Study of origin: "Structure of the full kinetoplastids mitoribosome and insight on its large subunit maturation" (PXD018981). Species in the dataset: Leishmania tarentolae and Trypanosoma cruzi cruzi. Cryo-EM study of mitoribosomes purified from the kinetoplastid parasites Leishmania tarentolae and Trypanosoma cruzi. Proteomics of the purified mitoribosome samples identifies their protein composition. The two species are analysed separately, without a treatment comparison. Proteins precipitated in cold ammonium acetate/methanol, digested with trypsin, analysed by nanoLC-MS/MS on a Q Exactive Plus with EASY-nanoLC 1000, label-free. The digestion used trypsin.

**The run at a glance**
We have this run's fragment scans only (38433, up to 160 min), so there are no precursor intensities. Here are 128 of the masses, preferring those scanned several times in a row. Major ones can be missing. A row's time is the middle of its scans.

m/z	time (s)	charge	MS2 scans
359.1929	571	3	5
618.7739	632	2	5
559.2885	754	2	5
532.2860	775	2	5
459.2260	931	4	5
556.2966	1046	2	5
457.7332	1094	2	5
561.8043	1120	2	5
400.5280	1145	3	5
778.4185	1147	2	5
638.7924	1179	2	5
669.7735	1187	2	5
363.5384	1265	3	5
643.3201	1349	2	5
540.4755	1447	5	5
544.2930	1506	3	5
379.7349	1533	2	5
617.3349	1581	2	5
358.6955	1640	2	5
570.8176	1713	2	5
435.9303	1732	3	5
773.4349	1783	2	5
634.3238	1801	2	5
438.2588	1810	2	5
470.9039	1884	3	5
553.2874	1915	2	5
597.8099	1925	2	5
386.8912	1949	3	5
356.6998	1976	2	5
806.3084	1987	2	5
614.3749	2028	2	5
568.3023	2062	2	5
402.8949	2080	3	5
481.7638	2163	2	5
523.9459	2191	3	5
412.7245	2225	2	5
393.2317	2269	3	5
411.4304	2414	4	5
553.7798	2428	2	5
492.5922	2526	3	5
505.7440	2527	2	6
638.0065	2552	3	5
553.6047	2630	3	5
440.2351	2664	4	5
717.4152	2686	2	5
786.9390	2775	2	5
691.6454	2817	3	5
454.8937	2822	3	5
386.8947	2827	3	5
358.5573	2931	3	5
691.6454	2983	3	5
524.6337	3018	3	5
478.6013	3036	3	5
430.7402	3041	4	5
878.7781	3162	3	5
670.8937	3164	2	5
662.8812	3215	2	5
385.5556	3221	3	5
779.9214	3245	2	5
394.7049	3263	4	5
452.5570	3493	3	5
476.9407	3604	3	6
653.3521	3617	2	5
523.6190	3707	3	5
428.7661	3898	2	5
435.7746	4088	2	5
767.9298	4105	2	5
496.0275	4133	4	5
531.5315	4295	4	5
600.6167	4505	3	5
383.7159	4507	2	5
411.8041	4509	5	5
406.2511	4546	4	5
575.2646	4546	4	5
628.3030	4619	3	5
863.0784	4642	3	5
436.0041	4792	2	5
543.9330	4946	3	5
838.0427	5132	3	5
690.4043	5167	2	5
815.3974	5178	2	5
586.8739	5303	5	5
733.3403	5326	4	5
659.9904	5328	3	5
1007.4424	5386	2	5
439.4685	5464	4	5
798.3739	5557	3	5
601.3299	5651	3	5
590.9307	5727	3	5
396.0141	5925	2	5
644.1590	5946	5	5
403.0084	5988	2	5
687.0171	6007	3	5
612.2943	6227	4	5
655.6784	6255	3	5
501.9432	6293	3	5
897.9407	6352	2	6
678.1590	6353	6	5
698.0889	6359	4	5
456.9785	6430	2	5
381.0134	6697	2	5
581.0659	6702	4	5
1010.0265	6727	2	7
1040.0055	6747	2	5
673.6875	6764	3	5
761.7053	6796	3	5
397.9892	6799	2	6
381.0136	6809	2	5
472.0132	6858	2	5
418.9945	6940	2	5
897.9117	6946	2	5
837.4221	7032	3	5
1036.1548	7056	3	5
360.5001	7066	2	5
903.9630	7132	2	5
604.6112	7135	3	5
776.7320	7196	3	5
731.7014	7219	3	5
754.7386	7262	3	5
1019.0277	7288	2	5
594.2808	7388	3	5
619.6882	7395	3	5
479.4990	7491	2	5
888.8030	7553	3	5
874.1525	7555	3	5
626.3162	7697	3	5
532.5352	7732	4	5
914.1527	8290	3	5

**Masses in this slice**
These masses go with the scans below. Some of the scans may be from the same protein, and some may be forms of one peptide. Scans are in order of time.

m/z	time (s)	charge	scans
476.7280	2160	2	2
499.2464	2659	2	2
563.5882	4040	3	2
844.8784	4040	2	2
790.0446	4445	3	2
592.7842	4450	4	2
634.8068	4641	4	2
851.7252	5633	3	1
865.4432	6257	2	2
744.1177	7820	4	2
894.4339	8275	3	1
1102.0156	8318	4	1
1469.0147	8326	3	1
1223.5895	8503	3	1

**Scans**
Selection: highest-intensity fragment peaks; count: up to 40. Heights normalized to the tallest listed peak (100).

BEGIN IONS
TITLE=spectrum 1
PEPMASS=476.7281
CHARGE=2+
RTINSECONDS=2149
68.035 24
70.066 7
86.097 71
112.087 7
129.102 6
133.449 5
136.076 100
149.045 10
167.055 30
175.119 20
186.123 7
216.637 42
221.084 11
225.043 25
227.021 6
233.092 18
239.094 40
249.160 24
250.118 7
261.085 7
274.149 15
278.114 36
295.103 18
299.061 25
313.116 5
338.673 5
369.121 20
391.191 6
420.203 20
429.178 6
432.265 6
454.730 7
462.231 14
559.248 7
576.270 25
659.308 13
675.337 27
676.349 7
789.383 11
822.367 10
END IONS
Assigned peaks: 112.087 (immonium R-NH3), 136.076 (immonium Y), 175.119 (y1+), 250.118 (a2+), 261.085 (b2-NH3+), 278.114 (b2+), 391.191 (y3+), 462.231 (y4+), 559.248 (y5-NH3+), 576.270 (y5+), 675.337 (y6+), 789.383 (y7+)
Top candidate: YNVNASER
Match confidence: 0.99
Source protein: Mitochondrial RNA binding protein 1 (C3747_69g186, A0A2V2WP55, Trypanosoma cruzi)

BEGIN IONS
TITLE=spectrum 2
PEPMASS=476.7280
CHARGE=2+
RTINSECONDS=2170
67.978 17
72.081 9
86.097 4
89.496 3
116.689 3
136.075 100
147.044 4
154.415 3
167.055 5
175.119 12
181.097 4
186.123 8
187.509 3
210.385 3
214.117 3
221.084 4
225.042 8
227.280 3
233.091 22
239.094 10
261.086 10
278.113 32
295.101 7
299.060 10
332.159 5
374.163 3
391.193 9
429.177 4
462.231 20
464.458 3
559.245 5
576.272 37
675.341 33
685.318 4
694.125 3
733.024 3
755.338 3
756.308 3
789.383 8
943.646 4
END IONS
The same precursor as scan 1 and at about the same time. Recurring here: scan 1's b2+, y1+, y3+, y4+, y5+, y6+ and y7+.
Assigned peaks: 72.081 (immonium V), 136.075 (immonium Y), 175.119 (y1+), 186.123 (NV-CO internal), 214.117 (NV internal), 261.086 (b2-NH3+), 278.113 (b2+), 374.163 (y3-NH3+), 391.193 (y3+), 462.231 (y4+), 559.245 (y5-NH3+), 576.272 (y5+), 675.341 (y6+), 789.383 (y7+)
Top candidate: YNVNASER
Match confidence: 0.99
Source protein: Mitochondrial RNA binding protein 1 (C3747_69g186, A0A2V2WP55, Trypanosoma cruzi)

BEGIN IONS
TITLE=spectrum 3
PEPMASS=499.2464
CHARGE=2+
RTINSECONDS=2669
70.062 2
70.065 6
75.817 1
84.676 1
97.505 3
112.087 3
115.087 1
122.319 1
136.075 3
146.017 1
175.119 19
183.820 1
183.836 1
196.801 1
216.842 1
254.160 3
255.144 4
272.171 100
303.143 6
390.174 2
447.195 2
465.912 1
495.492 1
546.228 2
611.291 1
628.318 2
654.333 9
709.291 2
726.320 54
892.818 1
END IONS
Assigned peaks: 70.065 (immonium P), 112.087 (immonium R-NH3), 136.075 (immonium Y), 175.119 (y1+), 254.160 (y2-H2O+), 255.144 (y2-NH3+), 272.171 (y2+), 303.143 (b2-NH3+), 390.174 (b3-NH3+), 447.195 (b4-NH3+), 611.291 (b5+), 709.291 (b6-NH3+), 726.320 (b6+)
Top candidate: YRSGFDPR
Match confidence: 0.65
Source protein: Mitochondrial RNA binding protein 1 (C3747_69g186, A0A2V2WP55, Trypanosoma cruzi), if the peptide is right

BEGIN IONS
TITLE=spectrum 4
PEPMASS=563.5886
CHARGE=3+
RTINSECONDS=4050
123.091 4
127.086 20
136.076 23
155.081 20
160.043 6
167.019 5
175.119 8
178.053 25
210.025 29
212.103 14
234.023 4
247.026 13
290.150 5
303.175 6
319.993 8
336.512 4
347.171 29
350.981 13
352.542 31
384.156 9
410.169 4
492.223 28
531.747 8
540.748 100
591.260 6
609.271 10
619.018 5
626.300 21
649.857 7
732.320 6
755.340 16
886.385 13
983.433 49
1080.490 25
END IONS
Assigned peaks: 127.086 (a2+), 136.076 (immonium Y), 155.081 (b2+), 175.119 (y1+), 212.103 (b3+), 303.175 (y2+), 384.156 (GYY internal), 492.223 (y8++), 531.747 (y9-H2O++), 540.748 (y9++), 591.260 (b6-H2O+), 609.271 (b6+), 626.300 (y5+), 755.340 (y6+), 886.385 (y7+), 983.433 (y8+), 1080.490 (y9+)
Top candidate: GPGYYAPPMEGEHQR
Match confidence: 0.99
Source protein: Mitochondrial RNA binding protein 1 (C3747_69g186, A0A2V2WP55, Trypanosoma cruzi)

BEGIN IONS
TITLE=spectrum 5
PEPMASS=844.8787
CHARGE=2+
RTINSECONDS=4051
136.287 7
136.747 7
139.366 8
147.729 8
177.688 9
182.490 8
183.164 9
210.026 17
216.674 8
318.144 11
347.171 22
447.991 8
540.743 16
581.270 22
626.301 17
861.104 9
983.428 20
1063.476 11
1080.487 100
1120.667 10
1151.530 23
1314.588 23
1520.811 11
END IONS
Same neutral mass as scan 4, in a different charge state and at about the same time. Recurring here: scan 4's y5+, y8+, y9+ and y9++.
Assigned peaks: 318.144 (PGY internal), 540.743 (y9++), 626.301 (y5+), 983.428 (y8+), 1063.476 (b10+), 1080.487 (y9+), 1151.530 (y10+), 1314.588 (y11+)
Top candidate: GPGYYAPPMEGEHQR
Match confidence: 0.90
Source protein: Mitochondrial RNA binding protein 1 (C3747_69g186, A0A2V2WP55, Trypanosoma cruzi)

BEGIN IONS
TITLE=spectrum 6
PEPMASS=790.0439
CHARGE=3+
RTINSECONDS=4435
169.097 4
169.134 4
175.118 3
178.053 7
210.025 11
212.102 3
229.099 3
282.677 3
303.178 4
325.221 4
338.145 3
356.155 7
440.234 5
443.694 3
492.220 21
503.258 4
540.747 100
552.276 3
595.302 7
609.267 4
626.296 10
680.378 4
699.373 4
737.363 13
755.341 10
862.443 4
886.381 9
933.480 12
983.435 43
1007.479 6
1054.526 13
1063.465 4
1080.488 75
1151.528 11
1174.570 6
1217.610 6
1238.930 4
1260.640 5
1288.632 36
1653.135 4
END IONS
Compared with scan 4, the neutral mass is about 679.37 Da heavier. Shared peaks include that scan's y2+, y5+, y6+, y7+, y8+, y8++, y9+ and y9++. Moved by the same mass: scan 4's b6+ to 1288.632 (b14+ here).
Assigned peaks: 169.097 (AP internal), 175.118 (y1+), 212.102 (b3+), 229.099 (PM internal), 303.178 (y2+), 325.221 (PVK internal), 338.145 (b5-H2O+), 356.155 (b5+), 440.234 (y3+), 443.694 (y7++), 492.220 (y8++), 540.747 (y9++), 552.276 (b7+), 609.267 (y5-NH3+), 626.296 (y5+), 680.378 (b8+), 755.341 (y6+), 886.381 (y7+), 983.435 (y8+), 1054.526 (b12+), 1063.465 (y9-NH3+), 1080.488 (y9+), 1151.528 (y10+), 1260.640 (a14+), 1288.632 (b14+)
Top candidate: GGPGSPVKGPGYYAPPMEGEHQR
Match confidence: 0.99
Source protein: Mitochondrial RNA binding protein 1 (C3747_69g186, A0A2V2WP55, Trypanosoma cruzi)

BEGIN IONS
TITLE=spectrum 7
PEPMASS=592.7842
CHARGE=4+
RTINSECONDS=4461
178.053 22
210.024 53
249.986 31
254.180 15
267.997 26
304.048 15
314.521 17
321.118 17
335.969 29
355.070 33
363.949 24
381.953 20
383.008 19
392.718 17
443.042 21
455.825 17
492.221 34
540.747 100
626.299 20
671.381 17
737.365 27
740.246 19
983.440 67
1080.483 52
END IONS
Same neutral mass as scan 6, in a different charge state and at about the same time. Recurring here: scan 6's y5+, y8+, y8++, y9+ and y9++.
Assigned peaks: 492.221 (y8++), 540.747 (y9++), 626.299 (y5+), 983.440 (y8+), 1080.483 (y9+)
Top candidate: GGPGSPVKGPGYYAPPMEGEHQR
Match confidence: 0.60
Source protein: Mitochondrial RNA binding protein 1 (C3747_69g186, A0A2V2WP55, Trypanosoma cruzi), if the peptide is right

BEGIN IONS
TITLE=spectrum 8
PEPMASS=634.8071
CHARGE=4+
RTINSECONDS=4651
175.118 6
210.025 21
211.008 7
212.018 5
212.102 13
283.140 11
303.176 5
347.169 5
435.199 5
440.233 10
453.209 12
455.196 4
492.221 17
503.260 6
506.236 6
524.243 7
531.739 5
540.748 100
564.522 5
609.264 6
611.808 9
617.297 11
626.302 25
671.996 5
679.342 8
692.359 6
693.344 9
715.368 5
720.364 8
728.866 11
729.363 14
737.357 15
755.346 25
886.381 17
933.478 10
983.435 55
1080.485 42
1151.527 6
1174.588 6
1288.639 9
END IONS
Compared with scan 6, this peptide measures about 168.09 Da heavier. The peaks in common include scan 6's y5+, y6+, y7+, y8+, y8++, y9+, y9++ and y10+. Moved by the same mass: scan 6's b5+ to 524.243 (b7+ here), b7+ to 720.364 (b9+ here).
Assigned peaks: 175.118 (y1+), 212.102 (PGG internal), 283.140 (b4+), 303.176 (y2+), 440.233 (y3+), 453.209 (PGGPGS internal), 455.196 (PPME internal), 492.221 (y8++), 506.236 (b7-H2O+), 524.243 (b7+), 531.739 (y9-H2O++), 540.748 (y9++), 609.264 (y5-NH3+), 611.808 (b14++), 626.302 (y5+), 693.344 (b15++), 720.364 (b9+), 728.866 (b16++), 729.363 (b16++ isotope), 755.346 (y6+), 886.381 (y7+), 983.435 (y8+), 1080.485 (y9+), 1151.527 (y10+)
Top candidate: APGGPGSPVKGPGYYAPPMEGEHQR
Match confidence: 0.99
Source protein: Mitochondrial RNA binding protein 1 (C3747_69g186, A0A2V2WP55, Trypanosoma cruzi)

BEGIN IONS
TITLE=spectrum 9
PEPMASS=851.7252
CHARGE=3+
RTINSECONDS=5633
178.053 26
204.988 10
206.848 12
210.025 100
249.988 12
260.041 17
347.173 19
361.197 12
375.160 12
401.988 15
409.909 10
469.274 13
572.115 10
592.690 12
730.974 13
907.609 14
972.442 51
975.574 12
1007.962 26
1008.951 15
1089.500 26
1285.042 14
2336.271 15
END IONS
Assigned peaks: 361.197 (y2+), 972.442 (y16++), 1007.962 (y17++), 1089.500 (y18++)
Top candidate: GPGYYAPPMEGEHQRGYTAEWR with an M+1 precursor
Match confidence: 0.60
Source protein: Mitochondrial RNA binding protein 1 (C3747_69g186, A0A2V2WP55, Trypanosoma cruzi), if the peptide is right

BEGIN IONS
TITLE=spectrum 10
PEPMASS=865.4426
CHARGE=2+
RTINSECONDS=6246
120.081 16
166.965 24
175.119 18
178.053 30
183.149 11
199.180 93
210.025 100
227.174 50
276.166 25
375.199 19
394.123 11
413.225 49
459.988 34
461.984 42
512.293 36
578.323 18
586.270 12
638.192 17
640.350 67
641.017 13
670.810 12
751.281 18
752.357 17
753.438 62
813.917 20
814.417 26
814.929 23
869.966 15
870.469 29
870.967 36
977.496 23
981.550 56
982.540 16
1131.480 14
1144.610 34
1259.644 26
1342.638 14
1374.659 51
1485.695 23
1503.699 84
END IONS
Assigned peaks: 175.119 (y1+), 199.180 (a2+), 227.174 (b2+), 276.166 (y2+), 394.123 (DDY internal), 413.225 (y3+), 512.293 (y4+), 586.270 (b5+), 640.350 (y5+), 752.357 (y12++), 753.438 (y6+), 981.550 (y8+), 1144.610 (y9+), 1259.644 (y10+), 1374.659 (y11+), 1485.695 (y12-H2O+), 1503.699 (y12+)
Top candidate: LIEDDYDIIQVHTR
Match confidence: 0.99
Source protein: Mitochondrial RNA binding protein 1 (C3747_69g186, A0A2V2WP55, Trypanosoma cruzi)

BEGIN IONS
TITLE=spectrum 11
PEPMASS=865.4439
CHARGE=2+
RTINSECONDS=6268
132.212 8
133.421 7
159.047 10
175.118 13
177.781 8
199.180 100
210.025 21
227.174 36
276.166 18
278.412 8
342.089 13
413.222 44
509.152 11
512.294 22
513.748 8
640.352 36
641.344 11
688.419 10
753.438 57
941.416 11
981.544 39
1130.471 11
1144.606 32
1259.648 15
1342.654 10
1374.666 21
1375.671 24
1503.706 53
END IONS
Same precursor as scan 10 and at about the same time. Shared peaks include that scan's y4+, y5+, y6+, y8+, y9+, y10+, y11+ and y12+.
Assigned peaks: 175.118 (y1+), 199.180 (a2+), 227.174 (b2+), 276.166 (y2+), 413.222 (y3+), 509.152 (DDYD internal), 512.294 (y4+), 640.352 (y5+), 753.438 (y6+), 981.544 (y8+), 1144.606 (y9+), 1259.648 (y10+), 1374.666 (y11+), 1375.671 (y11+ isotope), 1503.706 (y12+)
Top candidate: LIEDDYDIIQVHTR
Match confidence: 0.99
Source protein: Mitochondrial RNA binding protein 1 (C3747_69g186, A0A2V2WP55, Trypanosoma cruzi)

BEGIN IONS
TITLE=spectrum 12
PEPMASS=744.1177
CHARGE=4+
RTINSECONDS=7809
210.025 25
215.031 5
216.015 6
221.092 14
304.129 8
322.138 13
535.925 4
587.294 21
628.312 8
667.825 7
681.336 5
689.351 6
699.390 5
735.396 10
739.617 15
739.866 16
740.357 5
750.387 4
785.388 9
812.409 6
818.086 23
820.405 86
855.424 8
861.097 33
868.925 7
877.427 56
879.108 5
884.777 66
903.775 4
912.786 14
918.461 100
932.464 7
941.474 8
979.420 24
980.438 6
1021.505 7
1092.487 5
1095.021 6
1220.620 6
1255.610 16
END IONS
Assigned peaks: 221.092 (b2+), 304.129 (b3-H2O+), 322.138 (b3+), 587.294 (y4+), 628.312 (y10++), 667.825 (b11++), 681.336 (b17+++), 739.617 (prec-H2O++++), 739.866 (prec-NH3++++), 785.388 (y6+), 818.086 (y19+++), 820.405 (y13++), 861.097 (y20+++), 868.925 (y14-NH3++), 877.427 (y14++), 884.777 (y21+++), 918.461 (y22+++), 932.464 (y7+), 941.474 (y15++), 979.420 (b8+), 1021.505 (b17++), 1095.021 (b18++), 1220.620 (b10+), 1255.610 (y10+)
Top candidate: GYTAEWRDLKNPMRPPEFPTPWER
Match confidence: 0.99
Source protein: Mitochondrial RNA binding protein 1 (C3747_69g186, A0A2V2WP55, Trypanosoma cruzi)

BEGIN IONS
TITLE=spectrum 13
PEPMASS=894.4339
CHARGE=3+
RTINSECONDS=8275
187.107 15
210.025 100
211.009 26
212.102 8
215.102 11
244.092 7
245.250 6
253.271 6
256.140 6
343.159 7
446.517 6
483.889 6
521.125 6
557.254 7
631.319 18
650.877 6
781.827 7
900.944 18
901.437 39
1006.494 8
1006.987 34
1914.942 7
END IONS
Assigned peaks: 187.107 (a2+), 215.102 (b2+), 343.159 (VNE internal), 557.254 (b5+), 631.319 (y5+), 900.944 (y15++), 1006.494 (y17++), 1914.942 (y16+)
Top candidate: DVVNELPNPWTDYVSHALPFPDR
Match confidence: 0.90
Source protein: Mitochondrial RNA binding protein 1 (C3747_69g186, A0A2V2WP55, Trypanosoma cruzi)

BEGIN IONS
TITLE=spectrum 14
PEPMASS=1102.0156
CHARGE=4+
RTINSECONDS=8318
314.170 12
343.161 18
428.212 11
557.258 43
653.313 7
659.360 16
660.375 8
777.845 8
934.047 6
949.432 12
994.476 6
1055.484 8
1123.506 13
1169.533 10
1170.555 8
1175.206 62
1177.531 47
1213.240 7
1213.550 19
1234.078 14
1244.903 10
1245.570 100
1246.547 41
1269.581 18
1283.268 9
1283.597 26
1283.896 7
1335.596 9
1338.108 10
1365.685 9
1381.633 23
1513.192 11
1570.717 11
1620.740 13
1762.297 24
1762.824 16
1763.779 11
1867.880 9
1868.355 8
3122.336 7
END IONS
Assigned peaks: 314.170 (b3+), 343.161 (VNE internal), 428.212 (b4+), 557.258 (b5+), 653.313 (b6-NH3+), 659.360 (y5+), 949.432 (y16++), 994.476 (y8+), 1055.484 (y18++), 1123.506 (y9+), 1175.206 (y30+++), 1177.531 (y20++), 1213.240 (y31+++), 1234.078 (y21++), 1245.570 (y32+++), 1269.581 (y22++), 1283.268 (y33+++), 1283.597 (y33+++ isotope), 1335.596 (y11+), 1338.108 (y23++), 1381.633 (y24++), 1620.740 (y28++), 1762.297 (y30++), 1867.880 (y32++), 3122.336 (y27-NH3+)
Top candidate: DVVNELPNPWTDYVSHALPFPDRDAGYPDEYGDIGQWR with an M+1 precursor
Match confidence: 0.90
Source protein: Mitochondrial RNA binding protein 1 (C3747_69g186, A0A2V2WP55, Trypanosoma cruzi)

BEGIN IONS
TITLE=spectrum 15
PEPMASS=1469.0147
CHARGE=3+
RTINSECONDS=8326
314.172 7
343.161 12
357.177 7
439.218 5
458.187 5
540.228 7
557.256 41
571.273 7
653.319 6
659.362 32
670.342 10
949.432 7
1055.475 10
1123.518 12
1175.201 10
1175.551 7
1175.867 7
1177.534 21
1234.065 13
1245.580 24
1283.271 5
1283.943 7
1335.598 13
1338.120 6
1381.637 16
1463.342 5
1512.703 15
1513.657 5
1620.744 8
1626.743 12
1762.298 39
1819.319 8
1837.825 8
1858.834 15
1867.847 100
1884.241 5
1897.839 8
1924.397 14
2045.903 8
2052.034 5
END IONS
Assigned peaks: 314.172 (b3+), 343.161 (VNE internal), 357.177 (NEL internal), 540.228 (b5-NH3+), 557.256 (b5+), 653.319 (b6-NH3+), 659.362 (y5+), 670.342 (b6+), 949.432 (y16++), 1055.475 (y18++), 1123.518 (y9+), 1177.534 (y20++), 1234.065 (y21++), 1245.580 (b22-NH3++), 1335.598 (y11+), 1338.120 (y23++), 1381.637 (y24++), 1512.703 (y26++), 1620.744 (y28++), 1626.743 (y14+), 1762.298 (y30++), 1819.319 (y31++), 1858.834 (y32-H2O++), 1867.847 (y32++), 1897.839 (y16+), 1924.397 (y33++), 2045.903 (y35++)
Top candidate: DVVNELPNPWTDYVSHALPFPDRDAGYPDEYGDIGQWR with an M+1 precursor
Match confidence: 0.90
Source protein: Mitochondrial RNA binding protein 1 (C3747_69g186, A0A2V2WP55, Trypanosoma cruzi)

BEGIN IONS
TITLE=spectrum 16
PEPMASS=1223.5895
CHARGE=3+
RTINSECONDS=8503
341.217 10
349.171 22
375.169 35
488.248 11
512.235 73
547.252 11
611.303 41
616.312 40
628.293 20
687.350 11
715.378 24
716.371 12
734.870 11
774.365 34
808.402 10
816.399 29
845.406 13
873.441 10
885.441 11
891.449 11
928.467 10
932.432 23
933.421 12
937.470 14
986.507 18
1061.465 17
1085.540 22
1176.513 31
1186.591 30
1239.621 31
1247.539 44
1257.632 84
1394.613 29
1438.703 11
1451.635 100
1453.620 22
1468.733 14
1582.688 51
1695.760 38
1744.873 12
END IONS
Assigned peaks: 341.217 (LQV internal), 349.171 (y3+), 375.169 (PNY internal), 488.248 (PNYL internal), 512.235 (y4+), 611.303 (y5+), 616.312 (PNYLQ internal), 628.293 (b7+), 715.378 (PNYLQV internal), 734.870 (b15++), 774.365 (y6+), 816.399 (b16++), 845.406 (y7+), 885.441 (b9+), 928.467 (b18-NH3++), 932.432 (y8+), 986.507 (b19++), 1061.465 (y9+), 1085.540 (b11+), 1176.513 (y10+), 1186.591 (b12+), 1239.621 (b13-H2O+), 1247.539 (y11+), 1257.632 (b13+), 1394.613 (y12+), 1438.703 (b28-NH3++), 1451.635 (y13+), 1468.733 (b15+), 1582.688 (y14+), 1695.760 (y15+), 1744.873 (b17+)
Top candidate: AALEDGAKESLTAPNYLQVLMGFADESAYVYDSK with an M+2 precursor
Match confidence: 0.98
Source protein: Mitochondrial RNA binding protein 1 (C3747_69g186, A0A2V2WP55, Trypanosoma cruzi)

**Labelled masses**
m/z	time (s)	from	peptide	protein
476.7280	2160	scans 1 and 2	YNVNASER	Mitochondrial RNA binding protein 1 (A0A2V2WP55)
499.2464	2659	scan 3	YRSGFDPR (uncertain)	Mitochondrial RNA binding protein 1 (A0A2V2WP55), if the peptide is right
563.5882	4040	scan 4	GPGYYAPPMEGEHQR	Mitochondrial RNA binding protein 1 (A0A2V2WP55)
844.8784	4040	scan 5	GPGYYAPPMEGEHQR	Mitochondrial RNA binding protein 1 (A0A2V2WP55)
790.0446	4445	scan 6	GGPGSPVKGPGYYAPPMEGEHQR	Mitochondrial RNA binding protein 1 (A0A2V2WP55)
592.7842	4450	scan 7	GGPGSPVKGPGYYAPPMEGEHQR (uncertain)	Mitochondrial RNA binding protein 1 (A0A2V2WP55), if the peptide is right
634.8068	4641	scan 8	APGGPGSPVKGPGYYAPPMEGEHQR	Mitochondrial RNA binding protein 1 (A0A2V2WP55)
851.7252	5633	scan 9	GPGYYAPPMEGEHQRGYTAEWR with an M+1 precursor (uncertain)	Mitochondrial RNA binding protein 1 (A0A2V2WP55), if the peptide is right
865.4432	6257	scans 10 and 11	LIEDDYDIIQVHTR	Mitochondrial RNA binding protein 1 (A0A2V2WP55)
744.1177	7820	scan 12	GYTAEWRDLKNPMRPPEFPTPWER	Mitochondrial RNA binding protein 1 (A0A2V2WP55)
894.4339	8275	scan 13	DVVNELPNPWTDYVSHALPFPDR	Mitochondrial RNA binding protein 1 (A0A2V2WP55)
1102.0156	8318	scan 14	DVVNELPNPWTDYVSHALPFPDRDAGYPDEYGDIGQWR with an M+1 precursor	Mitochondrial RNA binding protein 1 (A0A2V2WP55)
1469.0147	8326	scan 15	DVVNELPNPWTDYVSHALPFPDRDAGYPDEYGDIGQWR with an M+1 precursor	Mitochondrial RNA binding protein 1 (A0A2V2WP55)
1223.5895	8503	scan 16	AALEDGAKESLTAPNYLQVLMGFADESAYVYDSK with an M+2 precursor	Mitochondrial RNA binding protein 1 (A0A2V2WP55)

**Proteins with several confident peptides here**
- Scans 1, 2, 4, 5, 6, 8, 10, 11, 12, 13, 14, 15 and 16: 9 peptides of Mitochondrial RNA binding protein 1 (C3747_69g186, A0A2V2WP55, Trypanosoma cruzi). These scans cover residues 488-521, 625-632, 636-649 and 670-756 of its 810 residues. Scans 3, 7 and 9 may belong here too.